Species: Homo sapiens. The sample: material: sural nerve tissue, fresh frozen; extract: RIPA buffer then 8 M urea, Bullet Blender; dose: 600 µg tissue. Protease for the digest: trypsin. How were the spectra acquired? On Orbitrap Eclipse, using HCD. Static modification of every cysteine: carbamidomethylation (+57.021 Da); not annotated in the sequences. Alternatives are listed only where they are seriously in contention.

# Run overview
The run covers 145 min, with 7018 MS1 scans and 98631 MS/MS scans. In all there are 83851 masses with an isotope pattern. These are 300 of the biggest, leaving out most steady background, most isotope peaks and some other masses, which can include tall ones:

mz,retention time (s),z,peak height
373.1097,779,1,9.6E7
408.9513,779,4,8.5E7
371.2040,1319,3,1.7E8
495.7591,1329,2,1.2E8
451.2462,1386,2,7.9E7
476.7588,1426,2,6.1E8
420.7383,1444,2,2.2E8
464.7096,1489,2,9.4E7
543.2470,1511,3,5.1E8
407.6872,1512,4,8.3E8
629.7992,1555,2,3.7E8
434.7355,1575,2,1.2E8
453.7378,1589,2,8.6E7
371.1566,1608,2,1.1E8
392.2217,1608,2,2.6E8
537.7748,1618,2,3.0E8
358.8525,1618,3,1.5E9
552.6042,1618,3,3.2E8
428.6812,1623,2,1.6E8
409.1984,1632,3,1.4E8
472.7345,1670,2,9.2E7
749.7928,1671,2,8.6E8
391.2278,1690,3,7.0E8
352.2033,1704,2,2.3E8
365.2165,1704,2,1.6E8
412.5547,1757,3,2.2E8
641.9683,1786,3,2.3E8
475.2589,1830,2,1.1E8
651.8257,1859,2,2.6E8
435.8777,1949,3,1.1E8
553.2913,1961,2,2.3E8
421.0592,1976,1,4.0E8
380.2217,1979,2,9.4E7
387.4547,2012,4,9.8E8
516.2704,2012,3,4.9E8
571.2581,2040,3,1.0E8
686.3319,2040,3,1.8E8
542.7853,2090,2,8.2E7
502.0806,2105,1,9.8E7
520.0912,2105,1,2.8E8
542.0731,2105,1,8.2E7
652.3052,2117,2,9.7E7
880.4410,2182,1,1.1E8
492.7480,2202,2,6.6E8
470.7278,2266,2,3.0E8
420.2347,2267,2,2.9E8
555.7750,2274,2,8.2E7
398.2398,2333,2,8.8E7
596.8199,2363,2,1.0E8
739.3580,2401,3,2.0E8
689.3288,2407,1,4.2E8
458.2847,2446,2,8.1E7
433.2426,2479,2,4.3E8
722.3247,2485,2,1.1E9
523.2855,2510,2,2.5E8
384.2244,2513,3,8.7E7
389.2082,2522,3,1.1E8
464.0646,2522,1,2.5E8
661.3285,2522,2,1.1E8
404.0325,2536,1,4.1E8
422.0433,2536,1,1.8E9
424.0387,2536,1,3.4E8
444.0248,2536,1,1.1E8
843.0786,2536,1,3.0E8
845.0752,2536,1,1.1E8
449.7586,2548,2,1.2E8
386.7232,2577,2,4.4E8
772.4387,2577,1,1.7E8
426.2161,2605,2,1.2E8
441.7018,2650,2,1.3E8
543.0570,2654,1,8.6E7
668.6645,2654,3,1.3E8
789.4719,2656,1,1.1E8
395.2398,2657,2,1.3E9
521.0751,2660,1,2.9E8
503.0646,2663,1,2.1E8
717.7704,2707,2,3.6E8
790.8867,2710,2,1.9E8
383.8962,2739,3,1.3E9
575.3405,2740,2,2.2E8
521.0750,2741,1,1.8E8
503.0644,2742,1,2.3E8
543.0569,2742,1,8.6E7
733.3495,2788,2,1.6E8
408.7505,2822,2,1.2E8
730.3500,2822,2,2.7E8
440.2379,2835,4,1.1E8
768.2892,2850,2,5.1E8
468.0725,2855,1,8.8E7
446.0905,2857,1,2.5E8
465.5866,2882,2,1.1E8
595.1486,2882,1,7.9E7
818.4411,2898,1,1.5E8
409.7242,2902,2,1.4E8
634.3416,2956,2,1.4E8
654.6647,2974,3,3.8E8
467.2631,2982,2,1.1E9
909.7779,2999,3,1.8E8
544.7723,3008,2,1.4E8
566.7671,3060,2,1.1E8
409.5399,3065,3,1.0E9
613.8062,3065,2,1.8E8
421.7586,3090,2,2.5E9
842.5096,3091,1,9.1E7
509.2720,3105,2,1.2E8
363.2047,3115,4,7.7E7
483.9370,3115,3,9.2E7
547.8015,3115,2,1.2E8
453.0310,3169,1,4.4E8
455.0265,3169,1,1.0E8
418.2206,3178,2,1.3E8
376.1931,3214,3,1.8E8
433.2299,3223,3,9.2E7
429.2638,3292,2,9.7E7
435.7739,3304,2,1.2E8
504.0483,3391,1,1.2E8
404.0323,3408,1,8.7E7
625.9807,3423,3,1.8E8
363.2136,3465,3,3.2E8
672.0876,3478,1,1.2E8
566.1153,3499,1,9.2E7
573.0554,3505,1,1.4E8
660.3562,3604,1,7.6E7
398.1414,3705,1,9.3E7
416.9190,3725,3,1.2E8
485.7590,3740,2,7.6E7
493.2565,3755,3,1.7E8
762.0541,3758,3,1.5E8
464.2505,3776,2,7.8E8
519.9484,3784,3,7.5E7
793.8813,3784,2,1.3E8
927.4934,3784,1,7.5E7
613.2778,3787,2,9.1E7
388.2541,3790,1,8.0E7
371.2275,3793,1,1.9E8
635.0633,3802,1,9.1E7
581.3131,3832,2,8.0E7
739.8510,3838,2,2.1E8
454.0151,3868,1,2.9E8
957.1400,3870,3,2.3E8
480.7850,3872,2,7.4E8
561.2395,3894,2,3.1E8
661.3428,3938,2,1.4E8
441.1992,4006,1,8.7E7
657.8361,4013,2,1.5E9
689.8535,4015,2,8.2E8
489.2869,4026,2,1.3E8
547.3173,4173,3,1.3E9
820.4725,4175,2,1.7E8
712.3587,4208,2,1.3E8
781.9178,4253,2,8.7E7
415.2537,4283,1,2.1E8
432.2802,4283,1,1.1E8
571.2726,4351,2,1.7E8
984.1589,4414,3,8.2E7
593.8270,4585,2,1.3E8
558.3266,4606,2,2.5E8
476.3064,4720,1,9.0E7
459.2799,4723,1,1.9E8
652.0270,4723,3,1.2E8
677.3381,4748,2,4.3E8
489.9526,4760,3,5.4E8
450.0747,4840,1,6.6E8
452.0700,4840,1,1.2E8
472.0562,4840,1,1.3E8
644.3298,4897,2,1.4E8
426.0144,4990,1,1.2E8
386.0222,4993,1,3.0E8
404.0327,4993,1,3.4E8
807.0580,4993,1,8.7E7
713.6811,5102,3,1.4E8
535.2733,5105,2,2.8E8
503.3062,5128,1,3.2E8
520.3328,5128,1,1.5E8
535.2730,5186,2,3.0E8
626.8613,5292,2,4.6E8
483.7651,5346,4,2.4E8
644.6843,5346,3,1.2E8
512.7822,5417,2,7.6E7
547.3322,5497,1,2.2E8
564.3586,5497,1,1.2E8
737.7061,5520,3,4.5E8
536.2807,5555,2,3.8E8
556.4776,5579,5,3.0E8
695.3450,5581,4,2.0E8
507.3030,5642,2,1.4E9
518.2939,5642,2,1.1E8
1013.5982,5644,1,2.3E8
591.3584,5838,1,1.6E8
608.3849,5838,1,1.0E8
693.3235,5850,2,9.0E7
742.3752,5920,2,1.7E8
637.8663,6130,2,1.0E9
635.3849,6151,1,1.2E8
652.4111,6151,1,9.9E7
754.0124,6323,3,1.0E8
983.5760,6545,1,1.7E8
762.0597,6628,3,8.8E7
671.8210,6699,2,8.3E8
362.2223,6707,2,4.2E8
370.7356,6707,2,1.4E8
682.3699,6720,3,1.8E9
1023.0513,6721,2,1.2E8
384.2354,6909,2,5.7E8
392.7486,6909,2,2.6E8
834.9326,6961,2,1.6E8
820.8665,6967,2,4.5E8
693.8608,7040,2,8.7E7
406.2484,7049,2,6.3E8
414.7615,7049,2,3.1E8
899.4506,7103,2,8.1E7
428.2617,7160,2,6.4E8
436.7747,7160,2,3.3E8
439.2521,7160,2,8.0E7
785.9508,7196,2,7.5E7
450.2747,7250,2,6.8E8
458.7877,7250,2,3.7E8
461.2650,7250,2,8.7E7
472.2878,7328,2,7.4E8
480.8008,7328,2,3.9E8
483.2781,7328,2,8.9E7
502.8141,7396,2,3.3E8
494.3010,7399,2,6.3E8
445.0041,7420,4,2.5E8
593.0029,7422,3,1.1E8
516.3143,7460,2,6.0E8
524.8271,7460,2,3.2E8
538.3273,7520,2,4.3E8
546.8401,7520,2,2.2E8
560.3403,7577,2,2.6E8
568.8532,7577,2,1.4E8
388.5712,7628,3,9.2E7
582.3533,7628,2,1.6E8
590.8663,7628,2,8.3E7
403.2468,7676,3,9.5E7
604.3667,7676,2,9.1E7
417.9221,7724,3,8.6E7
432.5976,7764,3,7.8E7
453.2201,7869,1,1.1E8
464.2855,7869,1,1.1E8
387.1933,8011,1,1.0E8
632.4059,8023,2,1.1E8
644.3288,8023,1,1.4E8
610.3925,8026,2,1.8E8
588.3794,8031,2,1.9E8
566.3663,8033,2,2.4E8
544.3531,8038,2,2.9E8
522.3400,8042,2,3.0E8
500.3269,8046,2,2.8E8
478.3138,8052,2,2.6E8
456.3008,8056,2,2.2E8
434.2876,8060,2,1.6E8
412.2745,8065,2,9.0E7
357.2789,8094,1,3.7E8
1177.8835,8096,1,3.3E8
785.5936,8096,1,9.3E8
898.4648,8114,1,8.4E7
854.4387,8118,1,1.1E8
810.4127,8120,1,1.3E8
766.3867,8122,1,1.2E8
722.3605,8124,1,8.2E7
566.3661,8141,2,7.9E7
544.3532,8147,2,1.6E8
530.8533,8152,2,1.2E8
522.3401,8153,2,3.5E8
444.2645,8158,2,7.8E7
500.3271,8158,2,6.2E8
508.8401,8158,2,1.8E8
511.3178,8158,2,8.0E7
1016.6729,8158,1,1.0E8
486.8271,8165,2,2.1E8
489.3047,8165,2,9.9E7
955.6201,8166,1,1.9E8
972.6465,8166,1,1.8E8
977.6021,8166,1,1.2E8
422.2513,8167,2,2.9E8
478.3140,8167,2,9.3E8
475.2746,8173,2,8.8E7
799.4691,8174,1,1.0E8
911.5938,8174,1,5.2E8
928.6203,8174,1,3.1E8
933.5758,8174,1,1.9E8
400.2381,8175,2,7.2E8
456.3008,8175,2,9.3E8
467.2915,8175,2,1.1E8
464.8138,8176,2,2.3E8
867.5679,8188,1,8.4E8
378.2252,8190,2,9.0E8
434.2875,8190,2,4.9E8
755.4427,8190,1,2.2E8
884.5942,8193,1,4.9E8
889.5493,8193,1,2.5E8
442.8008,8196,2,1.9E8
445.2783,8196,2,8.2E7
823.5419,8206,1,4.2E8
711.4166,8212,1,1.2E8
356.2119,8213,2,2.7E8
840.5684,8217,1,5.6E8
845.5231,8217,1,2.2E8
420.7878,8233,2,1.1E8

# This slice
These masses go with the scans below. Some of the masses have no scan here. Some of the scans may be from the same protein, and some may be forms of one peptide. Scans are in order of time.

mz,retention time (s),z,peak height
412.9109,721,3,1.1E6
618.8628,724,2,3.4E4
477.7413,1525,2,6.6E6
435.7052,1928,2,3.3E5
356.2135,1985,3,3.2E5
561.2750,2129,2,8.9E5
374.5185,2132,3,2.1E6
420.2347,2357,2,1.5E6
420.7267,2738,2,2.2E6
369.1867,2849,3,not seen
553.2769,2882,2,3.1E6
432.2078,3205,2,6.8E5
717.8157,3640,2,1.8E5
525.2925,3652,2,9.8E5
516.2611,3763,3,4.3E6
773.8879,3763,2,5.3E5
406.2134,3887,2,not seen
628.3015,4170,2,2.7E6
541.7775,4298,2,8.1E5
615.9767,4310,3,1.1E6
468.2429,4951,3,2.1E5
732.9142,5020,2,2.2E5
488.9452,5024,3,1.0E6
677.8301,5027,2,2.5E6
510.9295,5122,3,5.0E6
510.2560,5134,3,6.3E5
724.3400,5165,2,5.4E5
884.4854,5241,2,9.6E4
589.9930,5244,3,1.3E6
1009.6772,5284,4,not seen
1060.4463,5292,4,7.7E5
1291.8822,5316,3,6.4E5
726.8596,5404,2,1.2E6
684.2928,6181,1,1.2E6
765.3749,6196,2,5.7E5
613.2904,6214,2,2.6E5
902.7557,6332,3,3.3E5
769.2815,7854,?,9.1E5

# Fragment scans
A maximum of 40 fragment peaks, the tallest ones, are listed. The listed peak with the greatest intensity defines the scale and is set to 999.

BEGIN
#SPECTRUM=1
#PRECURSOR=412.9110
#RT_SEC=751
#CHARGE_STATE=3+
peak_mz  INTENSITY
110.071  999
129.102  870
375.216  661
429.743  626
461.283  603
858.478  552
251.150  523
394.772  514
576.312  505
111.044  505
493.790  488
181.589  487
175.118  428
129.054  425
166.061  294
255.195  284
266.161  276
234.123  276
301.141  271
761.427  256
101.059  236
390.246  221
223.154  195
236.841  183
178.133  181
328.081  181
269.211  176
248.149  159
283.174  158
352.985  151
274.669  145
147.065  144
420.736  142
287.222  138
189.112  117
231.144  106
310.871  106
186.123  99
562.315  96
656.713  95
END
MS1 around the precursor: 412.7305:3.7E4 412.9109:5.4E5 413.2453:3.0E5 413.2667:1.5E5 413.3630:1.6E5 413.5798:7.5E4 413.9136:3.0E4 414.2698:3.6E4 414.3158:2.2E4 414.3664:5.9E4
Likeliest peptide: LHKPGKDASKR
Certainty: 99%
Source protein: Myelin protein P0 (MPZ, P25189)
Peak identities:
* 110.071 = imm H
* 175.118 = y1
* 186.123 = internal GK
* 223.154 = a2
* 231.144 = y4++
* 251.150 = b2
* 266.161 = internal HK
* 283.174 = internal KPG
* 375.216 = y10+++
* 390.246 = y3
* 420.736 = y8-H2O++
* 429.743 = y8++
* 461.283 = y4
* 493.790 = y9++
* 562.315 = y10++
* 576.312 = y5
* 761.427 = y7
* 858.478 = y8

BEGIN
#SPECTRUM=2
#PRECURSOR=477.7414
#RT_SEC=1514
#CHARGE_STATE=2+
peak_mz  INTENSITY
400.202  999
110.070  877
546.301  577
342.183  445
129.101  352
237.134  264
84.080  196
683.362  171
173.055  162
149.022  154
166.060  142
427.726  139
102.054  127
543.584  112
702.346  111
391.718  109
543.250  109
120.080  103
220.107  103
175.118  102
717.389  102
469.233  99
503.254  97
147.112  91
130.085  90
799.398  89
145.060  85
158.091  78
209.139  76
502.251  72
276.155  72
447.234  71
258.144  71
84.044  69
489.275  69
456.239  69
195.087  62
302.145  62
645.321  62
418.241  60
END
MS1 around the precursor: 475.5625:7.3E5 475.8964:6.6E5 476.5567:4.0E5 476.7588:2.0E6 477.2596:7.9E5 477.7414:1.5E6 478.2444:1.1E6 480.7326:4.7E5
Likeliest peptide: [Carbamyl]-EVHGAVGSR
Certainty: 90%
Source protein: Myelin protein P0 (MPZ, P25189)
Peak identities:
* 84.044 = imm E-H2O
* 102.054 = imm E
* 110.070 = imm H
* 145.060 = a1
* 158.091 = y1-NH3
* 173.055 = b1
* 175.118 = y1
* 195.087 = internal HG
* 209.139 = internal VH-CO
* 237.134 = internal VH
* 302.145 = y3-NH3
* 342.183 = y7++
* 391.718 = y8++
* 418.241 = y4
* 469.233 = p-NH3++
* 489.275 = y5
* 546.301 = y6
* 683.362 = y7

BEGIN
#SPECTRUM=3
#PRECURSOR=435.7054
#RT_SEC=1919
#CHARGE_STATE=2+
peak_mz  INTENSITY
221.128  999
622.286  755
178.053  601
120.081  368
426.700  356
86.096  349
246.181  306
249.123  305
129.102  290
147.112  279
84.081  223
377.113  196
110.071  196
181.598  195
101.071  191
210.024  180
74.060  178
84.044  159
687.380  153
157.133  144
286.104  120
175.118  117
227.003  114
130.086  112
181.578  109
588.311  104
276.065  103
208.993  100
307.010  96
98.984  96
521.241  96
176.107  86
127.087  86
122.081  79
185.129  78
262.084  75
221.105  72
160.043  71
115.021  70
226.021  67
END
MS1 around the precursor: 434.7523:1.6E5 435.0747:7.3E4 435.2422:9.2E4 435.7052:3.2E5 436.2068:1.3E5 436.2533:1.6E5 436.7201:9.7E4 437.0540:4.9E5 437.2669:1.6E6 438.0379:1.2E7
Likeliest peptide: TFTCDVK
Certainty: 95%
Source protein: Myelin protein P0 (MPZ, P25189)
Peak identities:
* 74.060 = a1
* 84.081 = imm K-NH3
* 120.081 = imm F
* 129.102 = y1-H2O
* 130.086 = y1-NH3
* 147.112 = y1
* 221.128 = a2
* 246.181 = y2
* 249.123 = b2
* 262.084 = internal TC
* 276.065 = internal CD
* 377.113 = internal TCD
* 426.700 = p-H2O++
* 521.241 = y4
* 622.286 = y5

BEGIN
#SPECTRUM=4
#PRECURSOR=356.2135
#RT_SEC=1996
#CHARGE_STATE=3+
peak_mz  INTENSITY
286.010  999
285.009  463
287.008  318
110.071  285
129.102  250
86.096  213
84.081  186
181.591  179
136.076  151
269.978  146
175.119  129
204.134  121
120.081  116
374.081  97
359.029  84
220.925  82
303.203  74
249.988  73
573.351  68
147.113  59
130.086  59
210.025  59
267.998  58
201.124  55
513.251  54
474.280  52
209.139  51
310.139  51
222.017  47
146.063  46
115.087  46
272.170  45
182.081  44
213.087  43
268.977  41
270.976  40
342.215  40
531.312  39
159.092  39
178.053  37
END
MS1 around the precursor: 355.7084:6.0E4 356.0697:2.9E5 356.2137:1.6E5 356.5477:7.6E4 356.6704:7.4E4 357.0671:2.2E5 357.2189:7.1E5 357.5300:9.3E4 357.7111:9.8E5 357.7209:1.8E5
Likeliest peptide: VKNPPDIVGK
Certainty: 85%
Source protein: Myelin protein P0 (MPZ, P25189)
Peak identities:
* 84.081 = imm K-NH3
* 86.096 = imm L/I
* 129.102 = y1-H2O
* 130.086 = y1-NH3
* 147.113 = y1
* 204.134 = y2
* 303.203 = y3
* 342.215 = b3
* 531.312 = y5

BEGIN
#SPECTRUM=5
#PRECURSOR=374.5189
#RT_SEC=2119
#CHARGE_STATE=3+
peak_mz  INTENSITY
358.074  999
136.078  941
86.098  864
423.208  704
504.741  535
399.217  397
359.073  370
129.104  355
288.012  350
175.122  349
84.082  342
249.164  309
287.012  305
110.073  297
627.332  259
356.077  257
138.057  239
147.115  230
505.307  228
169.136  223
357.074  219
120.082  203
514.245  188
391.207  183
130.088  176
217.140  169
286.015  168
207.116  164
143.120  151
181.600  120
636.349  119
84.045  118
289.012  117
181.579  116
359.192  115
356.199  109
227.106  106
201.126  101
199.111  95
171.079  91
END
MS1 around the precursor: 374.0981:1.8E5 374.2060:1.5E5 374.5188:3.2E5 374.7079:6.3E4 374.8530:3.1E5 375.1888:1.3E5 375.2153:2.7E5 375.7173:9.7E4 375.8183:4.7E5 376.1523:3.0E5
Likeliest peptide: LYAM[Oxidation]LDHSR
Certainty: 99%
Source protein: Myelin protein P0 (MPZ, P25189)
Peak identities:
* 86.098 = imm L/I
* 110.073 = imm H
* 136.078 = imm Y
* 175.122 = y1
* 249.164 = a2
* 391.207 = y7-CH4SO++
* 399.217 = y3
* 423.208 = y7++
* 504.741 = y8++
* 514.245 = y4
* 627.332 = y5

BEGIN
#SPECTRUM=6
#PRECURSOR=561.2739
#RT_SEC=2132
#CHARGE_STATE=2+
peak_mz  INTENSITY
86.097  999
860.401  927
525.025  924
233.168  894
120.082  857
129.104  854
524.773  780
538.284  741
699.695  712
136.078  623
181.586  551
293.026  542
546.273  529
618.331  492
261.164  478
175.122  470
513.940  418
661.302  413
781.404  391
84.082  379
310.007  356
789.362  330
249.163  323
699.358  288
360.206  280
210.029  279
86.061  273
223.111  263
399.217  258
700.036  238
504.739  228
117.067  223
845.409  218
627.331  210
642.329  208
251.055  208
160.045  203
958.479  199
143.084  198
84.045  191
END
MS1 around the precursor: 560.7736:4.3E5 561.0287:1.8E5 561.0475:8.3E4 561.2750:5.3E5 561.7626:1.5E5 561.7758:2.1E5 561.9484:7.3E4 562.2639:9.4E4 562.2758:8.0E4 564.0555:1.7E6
Same neutral mass as scan 5, in a different charge state and at about the same time. Shared peaks include scan 5's y1, y3, y5 and y8++.
Likeliest peptide: LYAM[Oxidation]LDHSR
Certainty: 99%
Source protein: Myelin protein P0 (MPZ, P25189)
Peak identities:
* 86.097 = imm L/I
* 136.078 = imm Y
* 175.122 = y1
* 249.163 = a2
* 399.217 = y3
* 504.739 = y8++
* 627.331 = y5
* 781.404 = y7-CH4SO
* 845.409 = y7
* 860.401 = b7

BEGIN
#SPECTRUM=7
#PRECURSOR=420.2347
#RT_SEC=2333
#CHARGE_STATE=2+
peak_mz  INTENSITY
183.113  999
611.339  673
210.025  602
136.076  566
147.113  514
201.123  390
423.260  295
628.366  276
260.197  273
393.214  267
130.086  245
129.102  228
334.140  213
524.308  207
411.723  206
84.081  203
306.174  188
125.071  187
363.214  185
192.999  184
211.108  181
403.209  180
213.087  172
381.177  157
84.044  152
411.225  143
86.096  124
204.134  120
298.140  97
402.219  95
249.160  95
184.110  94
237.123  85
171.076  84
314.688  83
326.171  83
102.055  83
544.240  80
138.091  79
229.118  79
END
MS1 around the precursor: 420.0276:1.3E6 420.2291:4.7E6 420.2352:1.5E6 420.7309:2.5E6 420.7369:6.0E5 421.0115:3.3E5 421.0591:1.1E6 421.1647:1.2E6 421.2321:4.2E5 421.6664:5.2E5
Likeliest peptide: NPPDIVGK
Certainty: 98%
Source protein: Myelin protein P0 (MPZ, P25189)
Peak identities:
* 84.081 = imm K-NH3
* 86.096 = imm L/I
* 129.102 = y1-H2O
* 130.086 = y1-NH3
* 147.113 = y1
* 184.110 = a2
* 204.134 = y2
* 306.174 = y6-NH3++
* 314.688 = y6++
* 326.171 = internal PDI
* 363.214 = y7++
* 411.723 = p-NH3++
* 611.339 = y6-NH3
* 628.366 = y6

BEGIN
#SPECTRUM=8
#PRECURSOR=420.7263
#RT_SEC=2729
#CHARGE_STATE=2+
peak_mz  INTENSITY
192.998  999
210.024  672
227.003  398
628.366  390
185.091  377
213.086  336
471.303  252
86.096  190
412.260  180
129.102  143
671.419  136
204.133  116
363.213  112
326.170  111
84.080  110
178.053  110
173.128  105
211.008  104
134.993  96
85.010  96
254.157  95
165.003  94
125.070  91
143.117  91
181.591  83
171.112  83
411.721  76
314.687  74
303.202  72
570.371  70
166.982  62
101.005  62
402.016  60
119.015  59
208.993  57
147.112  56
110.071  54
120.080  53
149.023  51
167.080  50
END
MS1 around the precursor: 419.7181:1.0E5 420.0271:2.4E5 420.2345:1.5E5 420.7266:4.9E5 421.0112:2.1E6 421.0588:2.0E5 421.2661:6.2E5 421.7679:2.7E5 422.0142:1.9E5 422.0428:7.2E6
Against scan 7, this peptide measures about 0.98 Da heavier. Recurring here: that scan's y1, y2, y6, y6++ and y7++.
Likeliest peptide: N[Deamidated]PPDIVGK
Certainty: 99%
Source protein: Myelin protein P0 (MPZ, P25189)
Peak identities:
* 84.080 = imm K-NH3
* 86.096 = imm L/I
* 129.102 = y1-H2O
* 147.112 = y1
* 185.091 = a2
* 204.133 = y2
* 213.086 = b2
* 303.202 = y3
* 314.687 = y6++
* 326.170 = internal PDI
* 363.213 = y7++
* 411.721 = p-H2O++
* 628.366 = y6

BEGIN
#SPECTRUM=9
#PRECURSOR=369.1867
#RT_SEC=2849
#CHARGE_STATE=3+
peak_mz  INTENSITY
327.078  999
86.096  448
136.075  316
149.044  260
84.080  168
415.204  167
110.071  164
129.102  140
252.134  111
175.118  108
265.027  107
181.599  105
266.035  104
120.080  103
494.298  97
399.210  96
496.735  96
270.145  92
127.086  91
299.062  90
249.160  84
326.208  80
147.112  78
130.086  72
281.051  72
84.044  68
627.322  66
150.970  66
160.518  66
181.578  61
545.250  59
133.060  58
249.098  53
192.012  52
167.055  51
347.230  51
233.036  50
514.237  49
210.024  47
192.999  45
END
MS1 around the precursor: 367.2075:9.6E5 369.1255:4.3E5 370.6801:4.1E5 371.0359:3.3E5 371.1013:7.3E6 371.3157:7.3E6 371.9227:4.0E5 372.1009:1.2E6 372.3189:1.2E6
Against scan 6, the neutral mass is about 15.99 Da lighter. The peaks in common include scan 6's y1, y3 and y5. Moved by the same mass, divided by the ion's charge: scan 6's y8++ to 496.735.
Likeliest peptide: LYAMLDHSR
Certainty: 95%
Source protein: Myelin protein P0 (MPZ, P25189)
Peak identities:
* 86.096 = imm L/I
* 110.071 = imm H
* 136.075 = imm Y
* 175.118 = y1
* 249.160 = a2
* 399.210 = y3
* 415.204 = y7++
* 496.735 = y8++
* 514.237 = y4
* 627.322 = y5

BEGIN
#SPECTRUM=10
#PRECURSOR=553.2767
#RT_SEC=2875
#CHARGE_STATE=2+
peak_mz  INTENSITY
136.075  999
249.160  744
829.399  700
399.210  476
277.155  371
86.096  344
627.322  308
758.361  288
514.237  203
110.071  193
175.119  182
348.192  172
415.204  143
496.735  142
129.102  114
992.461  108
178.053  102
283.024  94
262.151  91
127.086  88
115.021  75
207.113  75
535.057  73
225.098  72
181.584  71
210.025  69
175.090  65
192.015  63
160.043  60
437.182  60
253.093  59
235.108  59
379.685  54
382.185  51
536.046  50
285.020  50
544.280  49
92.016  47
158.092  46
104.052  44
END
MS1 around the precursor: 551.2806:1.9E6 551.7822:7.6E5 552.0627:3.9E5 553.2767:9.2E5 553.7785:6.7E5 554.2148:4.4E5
Same neutral mass as scan 9, at another charge and at about the same time. The peaks in common include that scan's y1, y3, y4, y5, y7++ and y8++.
Likeliest peptide: LYAMLDHSR
Certainty: 99%
Source protein: Myelin protein P0 (MPZ, P25189)
Peak identities:
* 86.096 = imm L/I
* 104.052 = imm M
* 110.071 = imm H
* 136.075 = imm Y
* 158.092 = y1-NH3
* 175.119 = y1
* 207.113 = internal YA-CO
* 225.098 = internal HS
* 235.108 = internal YA
* 249.160 = a2
* 253.093 = internal DH
* 262.151 = y2
* 277.155 = b2
* 348.192 = b3
* 379.685 = y6++
* 382.185 = y3-NH3
* 399.210 = y3
* 415.204 = y7++
* 496.735 = y8++
* 514.237 = y4
* 627.322 = y5
* 758.361 = y6
* 829.399 = y7
* 992.461 = y8

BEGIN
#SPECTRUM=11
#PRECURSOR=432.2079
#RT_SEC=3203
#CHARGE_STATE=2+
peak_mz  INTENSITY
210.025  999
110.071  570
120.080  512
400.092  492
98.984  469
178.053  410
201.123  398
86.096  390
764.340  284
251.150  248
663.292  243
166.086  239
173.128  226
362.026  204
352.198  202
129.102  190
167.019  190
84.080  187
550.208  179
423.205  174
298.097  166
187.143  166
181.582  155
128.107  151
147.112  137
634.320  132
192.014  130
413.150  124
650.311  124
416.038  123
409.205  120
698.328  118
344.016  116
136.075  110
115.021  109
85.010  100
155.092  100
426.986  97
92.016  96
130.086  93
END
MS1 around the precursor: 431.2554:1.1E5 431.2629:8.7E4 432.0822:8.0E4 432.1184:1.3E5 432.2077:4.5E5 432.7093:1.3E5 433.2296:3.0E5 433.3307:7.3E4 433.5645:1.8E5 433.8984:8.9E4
Likeliest peptide: VTLHCSF
Certainty: 98%
Source protein: Myelin protein P0 (MPZ, P25189)
Peak identities:
* 86.096 = imm L/I
* 110.071 = imm H
* 120.080 = imm F
* 166.086 = y1
* 173.128 = a2
* 201.123 = b2
* 352.198 = internal TLH
* 413.150 = y3
* 423.205 = p-H2O++
* 550.208 = y4
* 663.292 = y5
* 698.328 = b6
* 764.340 = y6

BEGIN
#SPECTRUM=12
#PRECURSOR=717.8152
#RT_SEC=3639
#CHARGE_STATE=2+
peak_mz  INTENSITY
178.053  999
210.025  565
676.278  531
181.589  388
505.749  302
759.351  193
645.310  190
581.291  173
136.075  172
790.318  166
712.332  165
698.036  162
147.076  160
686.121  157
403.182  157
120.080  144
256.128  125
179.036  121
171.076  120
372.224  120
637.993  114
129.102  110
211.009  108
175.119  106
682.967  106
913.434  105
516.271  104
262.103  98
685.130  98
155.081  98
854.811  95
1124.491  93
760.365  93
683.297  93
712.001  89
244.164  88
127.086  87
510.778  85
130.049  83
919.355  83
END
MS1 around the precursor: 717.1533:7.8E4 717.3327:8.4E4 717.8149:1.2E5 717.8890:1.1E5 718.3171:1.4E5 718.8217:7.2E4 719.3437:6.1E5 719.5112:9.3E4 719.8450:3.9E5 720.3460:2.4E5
Likeliest peptide: SSVEIENPETSDQ
Certainty: 99%
Source protein: Glycophorin-A (GYPA, P02724)
Peak identities:
* 130.049 = y1-NH3
* 147.076 = y1
* 256.128 = b3-H2O
* 262.103 = y2
* 403.182 = b4
* 516.271 = b5
* 645.310 = b6
* 676.278 = y6
* 759.351 = b7
* 790.318 = y7
* 919.355 = y8

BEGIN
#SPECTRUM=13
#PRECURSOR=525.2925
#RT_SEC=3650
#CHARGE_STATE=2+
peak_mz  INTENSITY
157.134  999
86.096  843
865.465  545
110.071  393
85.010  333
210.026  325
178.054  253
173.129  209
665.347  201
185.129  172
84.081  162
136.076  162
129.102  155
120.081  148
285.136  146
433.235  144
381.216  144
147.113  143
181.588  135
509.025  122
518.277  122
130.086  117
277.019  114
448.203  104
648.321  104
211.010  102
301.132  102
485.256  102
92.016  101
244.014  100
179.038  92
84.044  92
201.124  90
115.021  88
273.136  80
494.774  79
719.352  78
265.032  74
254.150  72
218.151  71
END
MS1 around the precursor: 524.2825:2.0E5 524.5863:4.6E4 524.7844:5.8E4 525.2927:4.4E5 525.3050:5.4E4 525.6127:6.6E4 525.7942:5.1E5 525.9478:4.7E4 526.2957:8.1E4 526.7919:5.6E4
Likeliest peptide: AISIFHYAK
Certainty: 99%
Source protein: Myelin protein P0 (MPZ, P25189)
Peak identities:
* 84.081 = imm K-NH3
* 86.096 = imm L/I
* 110.071 = imm H
* 120.081 = imm F
* 129.102 = y1-H2O
* 130.086 = y1-NH3
* 136.076 = imm Y
* 147.113 = y1
* 157.134 = a2
* 185.129 = b2
* 201.124 = y2-NH3
* 218.151 = y2
* 254.150 = b3-H2O
* 273.136 = internal HY-CO
* 285.136 = internal FH
* 301.132 = internal HY
* 381.216 = y3
* 433.235 = y7++
* 448.203 = internal FHY
* 485.256 = internal SIFH
* 518.277 = y4
* 648.321 = y5-NH3
* 665.347 = y5
* 865.465 = y7

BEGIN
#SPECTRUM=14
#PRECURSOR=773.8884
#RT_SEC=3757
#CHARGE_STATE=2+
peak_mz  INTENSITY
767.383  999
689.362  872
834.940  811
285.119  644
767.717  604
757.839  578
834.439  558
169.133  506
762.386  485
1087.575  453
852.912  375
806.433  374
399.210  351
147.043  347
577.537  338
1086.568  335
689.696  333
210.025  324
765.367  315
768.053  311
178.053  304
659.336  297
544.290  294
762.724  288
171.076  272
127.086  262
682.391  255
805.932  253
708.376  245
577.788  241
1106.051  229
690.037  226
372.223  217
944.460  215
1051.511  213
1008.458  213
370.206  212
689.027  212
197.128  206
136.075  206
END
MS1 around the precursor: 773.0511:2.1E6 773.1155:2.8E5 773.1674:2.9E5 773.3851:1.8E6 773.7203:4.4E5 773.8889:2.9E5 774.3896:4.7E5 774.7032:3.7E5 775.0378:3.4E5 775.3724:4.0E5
Likeliest peptide: QTPVLYAM[Oxidation]LDHSR
Certainty: 90%
Source protein: Myelin protein P0 (MPZ, P25189)
Peak identities:
* 136.075 = imm Y
* 399.210 = y3
* 659.336 = y11++
* 765.367 = p-NH3++
* 944.460 = y8-CH4SO
* 1008.458 = y8

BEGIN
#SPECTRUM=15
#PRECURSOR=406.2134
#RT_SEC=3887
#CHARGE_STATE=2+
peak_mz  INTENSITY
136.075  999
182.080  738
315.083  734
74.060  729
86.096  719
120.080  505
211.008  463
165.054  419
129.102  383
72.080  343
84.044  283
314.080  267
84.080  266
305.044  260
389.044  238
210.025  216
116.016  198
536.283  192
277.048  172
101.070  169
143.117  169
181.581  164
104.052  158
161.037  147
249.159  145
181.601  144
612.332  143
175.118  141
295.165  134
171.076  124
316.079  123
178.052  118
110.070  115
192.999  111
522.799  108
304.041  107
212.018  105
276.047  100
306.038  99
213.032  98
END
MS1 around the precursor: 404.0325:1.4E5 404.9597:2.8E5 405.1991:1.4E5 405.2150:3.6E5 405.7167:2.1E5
Likeliest peptide: unidentified

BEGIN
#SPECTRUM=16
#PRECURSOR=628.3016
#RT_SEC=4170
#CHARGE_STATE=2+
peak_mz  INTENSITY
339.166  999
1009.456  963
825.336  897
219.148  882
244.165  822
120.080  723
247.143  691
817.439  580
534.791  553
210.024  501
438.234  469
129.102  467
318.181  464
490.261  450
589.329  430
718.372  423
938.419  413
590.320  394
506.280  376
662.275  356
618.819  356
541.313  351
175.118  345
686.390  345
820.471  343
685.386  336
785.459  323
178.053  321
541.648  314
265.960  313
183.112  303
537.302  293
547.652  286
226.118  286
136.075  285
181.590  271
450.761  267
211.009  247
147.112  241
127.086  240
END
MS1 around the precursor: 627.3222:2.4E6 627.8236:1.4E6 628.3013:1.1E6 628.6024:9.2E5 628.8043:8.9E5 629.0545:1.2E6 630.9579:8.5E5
Likeliest peptide: VFALYNDEER
Certainty: 99%
Source protein: Nidogen-2 (NID2, Q14112)
Peak identities:
* 120.080 = imm F
* 136.075 = imm Y
* 175.118 = y1
* 219.148 = a2
* 247.143 = b2
* 318.181 = b3
* 662.275 = y5
* 825.336 = y6
* 938.419 = y7
* 1009.456 = y8

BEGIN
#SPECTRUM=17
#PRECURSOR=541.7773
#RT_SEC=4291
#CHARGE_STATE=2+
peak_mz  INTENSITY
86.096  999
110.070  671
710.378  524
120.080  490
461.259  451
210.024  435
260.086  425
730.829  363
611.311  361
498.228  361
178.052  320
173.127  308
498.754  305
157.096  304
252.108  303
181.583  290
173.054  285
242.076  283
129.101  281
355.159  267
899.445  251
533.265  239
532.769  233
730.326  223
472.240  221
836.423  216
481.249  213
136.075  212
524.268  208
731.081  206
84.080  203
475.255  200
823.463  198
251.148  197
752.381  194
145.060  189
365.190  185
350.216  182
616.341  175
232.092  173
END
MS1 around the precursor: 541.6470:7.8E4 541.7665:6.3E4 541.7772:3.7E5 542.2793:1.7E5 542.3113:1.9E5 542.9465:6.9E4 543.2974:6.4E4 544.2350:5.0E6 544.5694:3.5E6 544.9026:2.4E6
Likeliest peptide: DGSIVIHNLD
Certainty: 99%
Source protein: Myelin protein P0 (MPZ, P25189)
Peak identities:
* 86.096 = imm L/I
* 110.070 = imm H
* 145.060 = a2
* 173.054 = b2
* 232.092 = a3
* 242.076 = b3-H2O
* 251.148 = internal IH
* 252.108 = internal HN
* 260.086 = b3
* 350.216 = internal VIH
* 355.159 = b4-H2O
* 365.190 = internal IHN
* 472.240 = b5
* 475.255 = b9++
* 498.228 = y4
* 532.769 = p-H2O++
* 533.265 = p-NH3++
* 611.311 = y5
* 710.378 = y6
* 823.463 = y7
* 836.423 = b8

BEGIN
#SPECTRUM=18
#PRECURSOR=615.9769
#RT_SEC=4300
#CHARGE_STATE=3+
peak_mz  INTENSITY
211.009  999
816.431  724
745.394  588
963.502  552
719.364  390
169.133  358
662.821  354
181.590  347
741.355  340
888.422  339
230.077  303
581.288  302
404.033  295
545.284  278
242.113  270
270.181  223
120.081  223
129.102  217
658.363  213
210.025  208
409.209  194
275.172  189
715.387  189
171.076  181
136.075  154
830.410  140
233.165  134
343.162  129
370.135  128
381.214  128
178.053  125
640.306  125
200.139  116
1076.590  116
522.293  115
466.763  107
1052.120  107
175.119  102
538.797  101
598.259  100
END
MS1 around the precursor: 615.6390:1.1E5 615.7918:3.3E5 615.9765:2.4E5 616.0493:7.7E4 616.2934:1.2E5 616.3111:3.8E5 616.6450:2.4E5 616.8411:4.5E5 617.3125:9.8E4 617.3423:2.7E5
Likeliest peptide: [Gln->pyro-Glu]-QTPVLYAM[Oxidation]LDHSRSTK
Certainty: 90%
Source protein: Myelin protein P0 (MPZ, P25189)
Peak identities:
* 129.102 = y1-H2O
* 136.075 = imm Y
* 381.214 = a4
* 409.209 = b4
* 522.293 = b5
* 545.284 = y14+++
* 581.288 = y10++
* 662.821 = y11++
* 715.387 = y6
* 719.364 = y12++
* 830.410 = y7
Apparently also in the isolation window: GVLFASGQNLAR (2+), giving y1 175.119, b3 270.181, y6 658.363, y7 745.394, y8 816.431, y9 963.502, y10 1076.590

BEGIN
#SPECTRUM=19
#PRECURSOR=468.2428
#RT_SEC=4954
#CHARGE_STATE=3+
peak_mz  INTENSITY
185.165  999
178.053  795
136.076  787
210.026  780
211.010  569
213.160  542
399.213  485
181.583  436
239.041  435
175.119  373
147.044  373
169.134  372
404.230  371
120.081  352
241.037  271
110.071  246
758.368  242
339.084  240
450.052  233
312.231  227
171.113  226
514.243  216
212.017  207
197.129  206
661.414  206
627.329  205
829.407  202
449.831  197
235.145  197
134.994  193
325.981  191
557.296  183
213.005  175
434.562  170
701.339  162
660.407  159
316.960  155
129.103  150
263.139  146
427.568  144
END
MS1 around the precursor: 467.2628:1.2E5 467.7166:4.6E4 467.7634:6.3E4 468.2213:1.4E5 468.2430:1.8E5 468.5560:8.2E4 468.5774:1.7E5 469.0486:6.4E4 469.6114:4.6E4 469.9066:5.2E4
Against scan 10, this peptide measures about 297.17 Da heavier. The peaks in common include that scan's y1, y3, y4, y5, y6 and y7.
Likeliest peptide: TPVLYAMLDHSR
Certainty: 99%
Source protein: Myelin protein P0 (MPZ, P25189)
Peak identities:
* 110.071 = imm H
* 136.076 = imm Y
* 171.113 = a2
* 175.119 = y1
* 399.213 = y3
* 434.562 = y11+++
* 514.243 = y4
* 627.329 = y5
* 758.368 = y6
* 829.407 = y7

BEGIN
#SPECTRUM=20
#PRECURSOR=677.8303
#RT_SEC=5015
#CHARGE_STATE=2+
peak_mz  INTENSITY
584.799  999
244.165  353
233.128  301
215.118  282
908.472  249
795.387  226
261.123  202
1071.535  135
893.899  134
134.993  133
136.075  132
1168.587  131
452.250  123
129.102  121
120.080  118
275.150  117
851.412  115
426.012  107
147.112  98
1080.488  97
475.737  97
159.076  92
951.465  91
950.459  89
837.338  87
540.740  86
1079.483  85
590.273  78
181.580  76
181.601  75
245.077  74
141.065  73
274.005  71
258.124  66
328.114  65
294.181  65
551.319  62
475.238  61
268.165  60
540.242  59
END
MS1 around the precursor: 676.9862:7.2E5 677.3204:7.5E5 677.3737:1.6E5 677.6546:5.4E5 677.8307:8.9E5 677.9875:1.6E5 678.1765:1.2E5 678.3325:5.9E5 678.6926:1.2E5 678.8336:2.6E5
Likeliest peptide: GQ[Deamidated]PYIDEVGTFK
Certainty: 98%
Source protein: Myelin protein P0 (MPZ, P25189)
Peak identities:
* 120.080 = imm F
* 129.102 = y1-H2O
* 136.075 = imm Y
* 147.112 = y1
* 159.076 = a2
* 233.128 = internal PY-CO
* 245.077 = internal DE
* 261.123 = internal PY
* 294.181 = y2
* 452.250 = y4
* 551.319 = y5
* 584.799 = y10++
* 795.387 = y7
* 908.472 = y8
* 1071.535 = y9
* 1168.587 = y10

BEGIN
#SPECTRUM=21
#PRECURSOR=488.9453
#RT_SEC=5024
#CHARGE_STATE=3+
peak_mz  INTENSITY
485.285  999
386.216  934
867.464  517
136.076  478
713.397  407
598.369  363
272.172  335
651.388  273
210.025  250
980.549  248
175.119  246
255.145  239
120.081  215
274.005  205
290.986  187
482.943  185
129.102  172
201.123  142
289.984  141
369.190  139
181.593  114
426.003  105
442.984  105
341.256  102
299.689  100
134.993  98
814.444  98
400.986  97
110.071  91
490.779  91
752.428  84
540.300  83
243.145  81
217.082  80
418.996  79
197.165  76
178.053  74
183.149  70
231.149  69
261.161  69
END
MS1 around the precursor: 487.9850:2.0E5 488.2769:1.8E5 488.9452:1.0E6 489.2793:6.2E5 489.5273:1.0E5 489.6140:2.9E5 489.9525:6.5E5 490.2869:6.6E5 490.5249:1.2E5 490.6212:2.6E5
Likeliest peptide: KVLFYTDLVNPR
Certainty: 99%
Source protein: Nidogen-2 (NID2, Q14112)
Peak identities:
* 120.081 = imm F
* 136.076 = imm Y
* 175.119 = y1
* 217.082 = internal TD
* 243.145 = y4++
* 255.145 = y2-NH3
* 261.161 = internal LF
* 272.172 = y2
* 299.689 = y5++
* 341.256 = b3
* 369.190 = y3-NH3
* 386.216 = y3
* 482.943 = p-H2O+++
* 485.285 = y4
* 490.779 = b8++
* 598.369 = y5
* 651.388 = b5
* 713.397 = y6
* 814.444 = y7
* 867.464 = b7
* 980.549 = b8

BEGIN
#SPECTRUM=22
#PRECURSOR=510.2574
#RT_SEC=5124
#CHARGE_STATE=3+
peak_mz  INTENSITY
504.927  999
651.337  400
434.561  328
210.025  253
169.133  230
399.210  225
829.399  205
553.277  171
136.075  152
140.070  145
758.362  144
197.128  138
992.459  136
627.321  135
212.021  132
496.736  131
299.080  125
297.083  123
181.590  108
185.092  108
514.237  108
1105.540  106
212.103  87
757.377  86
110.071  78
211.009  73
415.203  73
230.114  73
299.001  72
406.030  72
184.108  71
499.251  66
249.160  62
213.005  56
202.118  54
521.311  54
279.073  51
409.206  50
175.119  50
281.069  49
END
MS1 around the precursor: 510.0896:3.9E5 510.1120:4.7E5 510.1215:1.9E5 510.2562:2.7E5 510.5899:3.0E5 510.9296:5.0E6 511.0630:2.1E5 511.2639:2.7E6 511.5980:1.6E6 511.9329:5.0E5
Against scan 5, this peptide measures about 407.22 Da heavier. Recurring here: scan 5's y1, y3, y4 and y5.
Likeliest peptide: QT[Dehydrated]P[Oxidation]VLYAMLDHSR
Certainty: 75%
Source protein: Myelin protein P0 (MPZ, P25189), if the peptide is right
Peak identities:
* 110.071 = imm H
* 136.075 = imm Y
* 175.119 = y1
* 184.108 = a2
* 212.103 = b2
* 399.210 = y3
* 415.203 = y7++
* 496.736 = y8++
* 514.237 = y4
* 553.277 = y9++
* 627.321 = y5
* 758.362 = y6
* 829.399 = y7
* 992.459 = y8
* 1105.540 = y9

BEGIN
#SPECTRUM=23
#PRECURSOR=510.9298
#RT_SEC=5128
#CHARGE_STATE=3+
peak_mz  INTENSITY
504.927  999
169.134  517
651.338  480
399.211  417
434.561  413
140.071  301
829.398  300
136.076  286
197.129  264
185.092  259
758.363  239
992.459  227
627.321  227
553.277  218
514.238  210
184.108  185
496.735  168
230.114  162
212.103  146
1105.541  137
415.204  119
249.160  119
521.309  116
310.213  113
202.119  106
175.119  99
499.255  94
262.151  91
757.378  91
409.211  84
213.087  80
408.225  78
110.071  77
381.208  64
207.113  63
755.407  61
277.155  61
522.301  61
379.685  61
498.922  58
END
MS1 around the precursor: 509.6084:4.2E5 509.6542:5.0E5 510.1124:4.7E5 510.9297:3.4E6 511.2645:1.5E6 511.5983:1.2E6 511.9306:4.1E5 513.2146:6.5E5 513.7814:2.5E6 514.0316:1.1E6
Relative to scan 14, the neutral mass is about 15.99 Da lighter. Recurring here: that scan's y3. Moved by the same mass, divided by the ion's charge: that scan's y8 to 992.459, y11++ to 651.338.
Likeliest peptide: QTPVLYAMLDHSR
Certainty: 99%
Source protein: Myelin protein P0 (MPZ, P25189)
Peak identities:
* 110.071 = imm H
* 136.076 = imm Y
* 169.134 = internal PV-CO
* 175.119 = y1
* 197.129 = internal PV
* 202.119 = a2
* 212.103 = b2-H2O
* 213.087 = b2-NH3
* 230.114 = b2
* 249.160 = internal LY-CO
* 262.151 = y2
* 277.155 = internal LY
* 310.213 = internal PVL
* 379.685 = y6++
* 399.211 = y3
* 408.225 = b4-H2O
* 409.211 = b4-NH3
* 415.204 = y7++
* 434.561 = y11+++
* 496.735 = y8++
* 504.927 = p-H2O+++
* 514.238 = y4
* 521.309 = b5-H2O
* 553.277 = y9++
* 627.321 = y5
* 651.338 = y11++
* 755.407 = b7-H2O
* 758.363 = y6
* 829.398 = y7
* 992.459 = y8
* 1105.541 = y9

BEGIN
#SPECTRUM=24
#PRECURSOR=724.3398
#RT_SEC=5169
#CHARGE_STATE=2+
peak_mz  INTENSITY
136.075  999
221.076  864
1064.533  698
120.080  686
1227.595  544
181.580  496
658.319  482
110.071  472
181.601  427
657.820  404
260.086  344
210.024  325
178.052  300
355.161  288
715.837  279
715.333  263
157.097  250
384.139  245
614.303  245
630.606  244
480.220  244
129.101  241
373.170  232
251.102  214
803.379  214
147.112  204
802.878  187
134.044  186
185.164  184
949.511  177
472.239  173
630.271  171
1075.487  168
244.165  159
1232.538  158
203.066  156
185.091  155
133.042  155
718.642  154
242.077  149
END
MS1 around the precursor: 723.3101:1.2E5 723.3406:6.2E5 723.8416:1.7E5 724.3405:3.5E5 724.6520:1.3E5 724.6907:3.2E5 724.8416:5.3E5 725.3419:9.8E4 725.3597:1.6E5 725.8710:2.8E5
Relative to scan 17, the neutral mass is about 365.12 Da heavier. The peaks in common include scan 17's b3 and b5. Shifted by that mass, divided by the ion's charge: scan 17's b9++ to 657.820 (b12++ here).
Likeliest peptide: DGSIVIHNLDYSD
Certainty: 99%
Source protein: Myelin protein P0 (MPZ, P25189)
Peak identities:
* 110.071 = imm H
* 134.044 = y1
* 136.075 = imm Y
* 203.066 = y2-H2O
* 221.076 = y2
* 242.077 = b3-H2O
* 251.102 = internal YS
* 260.086 = b3
* 355.161 = b4-H2O
* 373.170 = b4
* 384.139 = y3
* 472.239 = b5
* 480.220 = internal HNLD
* 614.303 = b11++
* 657.820 = b12++
* 658.319 = b12++ iso1
* 715.333 = p-H2O++
* 715.837 = p-H2O++ iso1
* 949.511 = b9
* 1064.533 = b10
* 1227.595 = b11

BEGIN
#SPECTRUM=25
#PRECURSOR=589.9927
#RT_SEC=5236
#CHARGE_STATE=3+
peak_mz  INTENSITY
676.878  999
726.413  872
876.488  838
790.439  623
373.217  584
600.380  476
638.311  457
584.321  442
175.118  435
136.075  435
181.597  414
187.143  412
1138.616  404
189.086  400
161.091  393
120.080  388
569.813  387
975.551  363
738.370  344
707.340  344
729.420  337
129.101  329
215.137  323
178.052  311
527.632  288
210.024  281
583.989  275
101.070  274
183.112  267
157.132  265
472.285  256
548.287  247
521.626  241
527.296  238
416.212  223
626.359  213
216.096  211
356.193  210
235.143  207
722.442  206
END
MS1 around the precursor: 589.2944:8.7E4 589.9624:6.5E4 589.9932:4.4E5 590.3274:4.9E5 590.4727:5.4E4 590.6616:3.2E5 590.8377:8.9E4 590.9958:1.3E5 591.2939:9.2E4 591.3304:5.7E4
Likeliest peptide: TSQVTLYVFEKVPTR
Certainty: 99%
Source protein: Myelin protein P0 (MPZ, P25189)
Peak identities:
* 101.070 = imm Q
* 120.080 = imm F
* 136.075 = imm Y
* 161.091 = a2
* 175.118 = y1
* 187.143 = internal TL-CO
* 189.086 = b2
* 215.137 = internal TL
* 216.096 = internal SQ
* 356.193 = y3-NH3
* 373.217 = y3
* 416.212 = b4
* 472.285 = y4
* 527.296 = y13+++
* 527.632 = y13+++ iso1
* 569.813 = y9++
* 583.989 = p-H2O+++
* 584.321 = p-H2O+++ iso1
* 600.380 = y5
* 626.359 = y10++
* 676.878 = y11++
* 726.413 = y12++
* 729.420 = y6
* 790.439 = y13++
* 876.488 = y7
* 975.551 = y8
* 1138.616 = y9

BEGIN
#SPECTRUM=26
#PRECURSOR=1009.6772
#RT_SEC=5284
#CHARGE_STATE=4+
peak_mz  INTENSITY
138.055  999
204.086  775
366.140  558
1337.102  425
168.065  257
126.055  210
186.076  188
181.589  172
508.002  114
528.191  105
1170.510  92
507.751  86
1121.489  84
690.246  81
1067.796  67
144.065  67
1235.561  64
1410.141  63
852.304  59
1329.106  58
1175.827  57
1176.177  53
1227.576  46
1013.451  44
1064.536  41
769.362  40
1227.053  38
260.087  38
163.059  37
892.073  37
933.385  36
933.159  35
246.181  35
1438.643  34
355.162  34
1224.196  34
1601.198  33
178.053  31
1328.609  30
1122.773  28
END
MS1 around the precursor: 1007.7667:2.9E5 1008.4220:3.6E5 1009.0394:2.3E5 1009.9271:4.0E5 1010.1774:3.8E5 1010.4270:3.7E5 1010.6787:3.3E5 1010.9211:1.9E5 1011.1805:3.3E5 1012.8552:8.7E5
Likeliest peptide: DGSIVIHNLDYSDN[Glycan:HexNAc3Hex5Fuc1]GTFTCDVK
Certainty: 90%
Source protein: Myelin protein P0 (MPZ, P25189)
Peak identities:
* 138.055 = HexNAc fragment oxonium
* 144.065 = HexNAc fragment oxonium
* 168.065 = HexNAc-2H2O oxonium
* 186.076 = HexNAc-H2O oxonium
* 204.086 = HexNAc oxonium
* 246.181 = y2
* 260.087 = b3
* 355.162 = b4-H2O
* 366.140 = HexHexNAc oxonium
* 528.191 = Hex2HexNAc oxonium
* 1013.451 = Y3+++
* 1064.536 = b10
* 1121.489 = Y5+++
* 1235.561 = Y0++
* 1337.102 = Y1++
* 1410.141 = Y1+Fuc++
* 1438.643 = Y2++

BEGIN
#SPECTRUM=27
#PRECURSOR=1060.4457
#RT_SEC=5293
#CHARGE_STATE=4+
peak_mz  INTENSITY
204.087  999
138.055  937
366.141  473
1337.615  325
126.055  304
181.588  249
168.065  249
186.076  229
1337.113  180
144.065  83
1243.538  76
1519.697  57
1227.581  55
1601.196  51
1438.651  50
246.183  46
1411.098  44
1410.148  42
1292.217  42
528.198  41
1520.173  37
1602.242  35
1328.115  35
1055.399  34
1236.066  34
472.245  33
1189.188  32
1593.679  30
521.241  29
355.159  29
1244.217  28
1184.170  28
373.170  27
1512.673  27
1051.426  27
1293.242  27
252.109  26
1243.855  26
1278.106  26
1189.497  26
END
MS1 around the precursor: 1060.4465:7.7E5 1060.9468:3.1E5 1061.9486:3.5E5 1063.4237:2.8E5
Likeliest peptide: DGSIVIHNLDYSDN[Glycan:HexNAc4Hex5Fuc1]GTFTCDVK
Certainty: 90%
Source protein: Myelin protein P0 (MPZ, P25189)
Peak identities:
* 138.055 = HexNAc fragment oxonium
* 144.065 = HexNAc fragment oxonium
* 168.065 = HexNAc-2H2O oxonium
* 186.076 = HexNAc-H2O oxonium
* 204.087 = HexNAc oxonium
* 246.183 = y2
* 252.109 = internal HN
* 355.159 = b4-H2O
* 366.141 = HexHexNAc oxonium
* 373.170 = b4
* 472.245 = b5
* 521.241 = y4
* 528.198 = Hex2HexNAc oxonium
* 1227.581 = b11
* 1243.538 = y11
* 1337.113 = Y1++
* 1337.615 = Y1++ iso1
* 1410.148 = Y1+Fuc++
* 1438.651 = Y2++
* 1519.697 = Y3++

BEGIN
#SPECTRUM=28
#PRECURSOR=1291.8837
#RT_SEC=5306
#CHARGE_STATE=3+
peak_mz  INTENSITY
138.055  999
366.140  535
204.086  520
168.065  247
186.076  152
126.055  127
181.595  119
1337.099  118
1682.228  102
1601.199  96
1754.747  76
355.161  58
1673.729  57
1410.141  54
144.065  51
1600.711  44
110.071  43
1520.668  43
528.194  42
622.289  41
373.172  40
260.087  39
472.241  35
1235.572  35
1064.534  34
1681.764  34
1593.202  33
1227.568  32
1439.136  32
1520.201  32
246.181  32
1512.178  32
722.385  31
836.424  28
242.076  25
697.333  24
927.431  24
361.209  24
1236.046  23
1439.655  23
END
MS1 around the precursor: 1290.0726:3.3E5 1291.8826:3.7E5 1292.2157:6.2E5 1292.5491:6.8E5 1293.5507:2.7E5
Likeliest peptide: DGSIVIHNLDYSDN[Glycan:HexNAc3Hex4Fuc1]GTFTCDVK
Certainty: 90%
Source protein: Myelin protein P0 (MPZ, P25189)
Peak identities:
* 110.071 = imm H
* 138.055 = HexNAc fragment oxonium
* 144.065 = HexNAc fragment oxonium
* 168.065 = HexNAc-2H2O oxonium
* 186.076 = HexNAc-H2O oxonium
* 204.086 = HexNAc oxonium
* 242.076 = b3-H2O
* 246.181 = y2
* 260.087 = b3
* 355.161 = b4-H2O
* 361.209 = y3
* 366.140 = HexHexNAc oxonium
* 373.172 = b4
* 472.241 = b5
* 528.194 = Hex2HexNAc oxonium
* 622.289 = y5
* 722.385 = b7
* 836.424 = b8
* 927.431 = y8
* 1064.534 = b10
* 1235.572 = Y0++
* 1337.099 = Y1++
* 1410.141 = Y1+Fuc++
* 1600.711 = b15

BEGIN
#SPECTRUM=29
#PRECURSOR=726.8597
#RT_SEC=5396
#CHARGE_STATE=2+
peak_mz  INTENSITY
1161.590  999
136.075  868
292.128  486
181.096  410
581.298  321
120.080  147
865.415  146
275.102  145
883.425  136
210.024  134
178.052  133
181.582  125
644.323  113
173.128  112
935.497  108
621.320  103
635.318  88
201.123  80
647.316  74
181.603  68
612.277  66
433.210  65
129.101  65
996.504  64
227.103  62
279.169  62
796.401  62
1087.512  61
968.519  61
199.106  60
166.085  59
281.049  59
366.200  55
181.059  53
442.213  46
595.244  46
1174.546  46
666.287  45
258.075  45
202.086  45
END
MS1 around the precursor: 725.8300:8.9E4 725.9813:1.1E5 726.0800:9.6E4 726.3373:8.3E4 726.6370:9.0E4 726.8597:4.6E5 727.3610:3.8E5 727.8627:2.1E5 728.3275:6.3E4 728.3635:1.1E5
Likeliest peptide: YQPEGGRDAISIF
Certainty: 80%
Source protein: Myelin protein P0 (MPZ, P25189), if the peptide is right
Peak identities:
* 120.080 = imm F
* 136.075 = imm Y
* 166.085 = y1
* 173.128 = internal IS-CO
* 199.106 = internal PE-CO
* 201.123 = internal IS
* 227.103 = internal PE
* 275.102 = b2-NH3
* 279.169 = y2
* 292.128 = b2
* 366.200 = y3
* 581.298 = y11++
* 635.318 = b12-H2O++
* 644.323 = b12++
* 935.497 = y9
* 1087.512 = b10
* 1161.590 = y11
* 1174.546 = b11

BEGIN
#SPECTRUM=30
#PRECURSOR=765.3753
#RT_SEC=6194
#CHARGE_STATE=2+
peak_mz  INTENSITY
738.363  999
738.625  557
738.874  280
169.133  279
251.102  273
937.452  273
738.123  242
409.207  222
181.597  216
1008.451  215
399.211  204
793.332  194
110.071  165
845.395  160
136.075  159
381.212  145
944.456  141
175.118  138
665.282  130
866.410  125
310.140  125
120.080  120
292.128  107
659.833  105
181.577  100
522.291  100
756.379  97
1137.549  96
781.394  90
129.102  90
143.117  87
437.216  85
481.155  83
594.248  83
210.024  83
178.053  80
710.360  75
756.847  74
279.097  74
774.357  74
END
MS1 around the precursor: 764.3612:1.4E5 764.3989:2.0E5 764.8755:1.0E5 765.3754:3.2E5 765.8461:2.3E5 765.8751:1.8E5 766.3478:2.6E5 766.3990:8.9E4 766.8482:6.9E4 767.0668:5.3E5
Compared with scan 18, this peptide measures about 316.17 Da lighter. The peaks in common include scan 18's b4 and b5. Moved by the same mass: scan 18's y6 to 399.211 (y3 here).
Likeliest peptide: [Gln->pyro-Glu]-QTPVLYAM[Oxidation]LDHSR
Certainty: 99%
Source protein: Myelin protein P0 (MPZ, P25189)
Peak identities:
* 110.071 = imm H
* 136.075 = imm Y
* 175.118 = y1
* 292.128 = b3-H2O
* 310.140 = b3
* 381.212 = a4
* 399.211 = y3
* 409.207 = b4
* 522.291 = b5
* 710.360 = y6-CH4SO
* 756.379 = b7
* 756.847 = p-NH3++
* 774.357 = y6
* 781.394 = y7-CH4SO
* 845.395 = y7
* 944.456 = y8-CH4SO
* 1008.451 = y8

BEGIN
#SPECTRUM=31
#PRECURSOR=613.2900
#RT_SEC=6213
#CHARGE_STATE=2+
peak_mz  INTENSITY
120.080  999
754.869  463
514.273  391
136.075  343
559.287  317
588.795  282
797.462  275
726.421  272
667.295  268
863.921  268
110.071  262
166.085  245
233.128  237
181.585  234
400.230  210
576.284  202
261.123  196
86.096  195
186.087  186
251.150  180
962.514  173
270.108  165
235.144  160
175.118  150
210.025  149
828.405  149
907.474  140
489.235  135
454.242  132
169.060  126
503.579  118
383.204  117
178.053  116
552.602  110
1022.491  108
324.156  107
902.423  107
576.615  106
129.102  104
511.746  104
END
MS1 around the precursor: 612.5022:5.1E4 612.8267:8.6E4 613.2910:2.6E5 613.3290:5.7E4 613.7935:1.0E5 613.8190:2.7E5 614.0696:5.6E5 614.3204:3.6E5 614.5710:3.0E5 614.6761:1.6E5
Likeliest peptide: GQPYIDEVGTF
Certainty: 55%
Source protein: Myelin protein P0 (MPZ, P25189), if the peptide is right
Peak identities:
* 86.096 = imm L/I
* 120.080 = imm F
* 136.075 = imm Y
* 166.085 = y1
* 169.060 = b2-NH3
* 186.087 = b2
* 324.156 = y3
* 489.235 = internal PYID
* 559.287 = b5
* 667.295 = y6
* 902.423 = b8
* 1022.491 = y9-H2O

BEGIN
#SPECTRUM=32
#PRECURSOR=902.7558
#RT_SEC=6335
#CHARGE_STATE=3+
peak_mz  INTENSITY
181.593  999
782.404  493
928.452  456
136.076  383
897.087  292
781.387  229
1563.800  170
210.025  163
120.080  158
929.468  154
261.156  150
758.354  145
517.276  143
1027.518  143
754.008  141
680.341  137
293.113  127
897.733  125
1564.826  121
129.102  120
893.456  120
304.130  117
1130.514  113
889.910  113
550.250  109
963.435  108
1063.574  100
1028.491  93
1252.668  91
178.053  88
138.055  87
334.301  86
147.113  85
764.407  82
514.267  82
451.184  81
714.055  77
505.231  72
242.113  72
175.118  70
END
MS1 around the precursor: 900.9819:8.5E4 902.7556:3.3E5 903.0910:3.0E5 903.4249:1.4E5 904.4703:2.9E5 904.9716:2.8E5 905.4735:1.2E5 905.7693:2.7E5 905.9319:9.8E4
Likeliest peptide: GTYEVGLEDNIGSNTEVFTYNAANK
Certainty: 90%
Source protein: Nidogen-2 (NID2, Q14112)
Peak identities:
* 120.080 = imm F
* 129.102 = y1-H2O
* 136.076 = imm Y
* 147.113 = y1
* 261.156 = y2
* 293.113 = internal YE
* 304.130 = b3-H2O
* 451.184 = b4
* 514.267 = y9++
* 517.276 = y5
* 550.250 = b5
* 680.341 = y6
* 758.354 = y14++
* 781.387 = y7
* 897.087 = p-NH3+++
* 928.452 = y8
* 1027.518 = y9

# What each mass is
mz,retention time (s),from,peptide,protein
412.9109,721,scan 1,LHKPGKDASKR,MPZ
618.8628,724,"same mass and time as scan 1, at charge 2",LHKPGKDASKR,MPZ
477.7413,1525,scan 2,[Carbamyl]-EVHGAVGSR,MPZ
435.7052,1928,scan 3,TFTCDVK,MPZ
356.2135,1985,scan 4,VKNPPDIVGK,MPZ
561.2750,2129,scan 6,LYAM[Oxidation]LDHSR,MPZ
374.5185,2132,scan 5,LYAM[Oxidation]LDHSR,MPZ
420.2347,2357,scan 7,NPPDIVGK,MPZ
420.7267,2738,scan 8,N[Deamidated]PPDIVGK,MPZ
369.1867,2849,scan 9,LYAMLDHSR,MPZ
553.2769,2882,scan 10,LYAMLDHSR,MPZ
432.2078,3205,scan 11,VTLHCSF,MPZ
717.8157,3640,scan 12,SSVEIENPETSDQ,GYPA
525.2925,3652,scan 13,AISIFHYAK,MPZ
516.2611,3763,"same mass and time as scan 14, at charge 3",QTPVLYAM[Oxidation]LDHSR,MPZ
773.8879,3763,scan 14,QTPVLYAM[Oxidation]LDHSR,MPZ
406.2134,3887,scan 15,no label,-
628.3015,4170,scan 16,VFALYNDEER,NID2
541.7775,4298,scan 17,DGSIVIHNLD,MPZ
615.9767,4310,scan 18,[Gln->pyro-Glu]-QTPVLYAM[Oxidation]LDHSRSTK,MPZ
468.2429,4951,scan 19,TPVLYAMLDHSR,MPZ
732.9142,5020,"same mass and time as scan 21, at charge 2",KVLFYTDLVNPR,NID2
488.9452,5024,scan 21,KVLFYTDLVNPR,NID2
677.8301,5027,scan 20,GQ[Deamidated]PYIDEVGTFK,MPZ
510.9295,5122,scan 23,QTPVLYAMLDHSR,MPZ
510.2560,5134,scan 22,QT[Dehydrated]P[Oxidation]VLYAMLDHSR (uncertain),"MPZ, if the peptide is right"
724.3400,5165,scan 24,DGSIVIHNLDYSD,MPZ
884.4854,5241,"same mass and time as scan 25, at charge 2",TSQVTLYVFEKVPTR,MPZ
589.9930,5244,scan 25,TSQVTLYVFEKVPTR,MPZ
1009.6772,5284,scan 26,DGSIVIHNLDYSDN[Glycan:HexNAc3Hex5Fuc1]GTFTCDVK,MPZ
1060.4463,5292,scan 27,DGSIVIHNLDYSDN[Glycan:HexNAc4Hex5Fuc1]GTFTCDVK,MPZ
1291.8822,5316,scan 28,DGSIVIHNLDYSDN[Glycan:HexNAc3Hex4Fuc1]GTFTCDVK,MPZ
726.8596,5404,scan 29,YQPEGGRDAISIF (uncertain),"MPZ, if the peptide is right"
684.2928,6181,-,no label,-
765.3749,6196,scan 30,[Gln->pyro-Glu]-QTPVLYAM[Oxidation]LDHSR,MPZ
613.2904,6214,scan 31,GQPYIDEVGTF (uncertain),"MPZ, if the peptide is right"
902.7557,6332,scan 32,GTYEVGLEDNIGSNTEVFTYNAANK,NID2
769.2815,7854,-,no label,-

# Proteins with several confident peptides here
- Scans 1, 2, 3, 4, 5, 6, 7, 8, 9, 10, 11, 13, 14, 17, 18, 19, 20, 23, 24, 25, 26, 27, 28 and 30: 16 peptides of Myelin protein P0 (MPZ, P25189). These scans cover residues 37-52, 76-96, 109-153, 202-212 and 215-230 of its 248 residues. Scans 22, 29 and 31 may belong here too.
- Scans 16, 21 and 32: 3 peptides of Nidogen-2 (NID2, Q14112). These scans cover residues 461-485, 729-738 and 1221-1232 of its 1375 residues.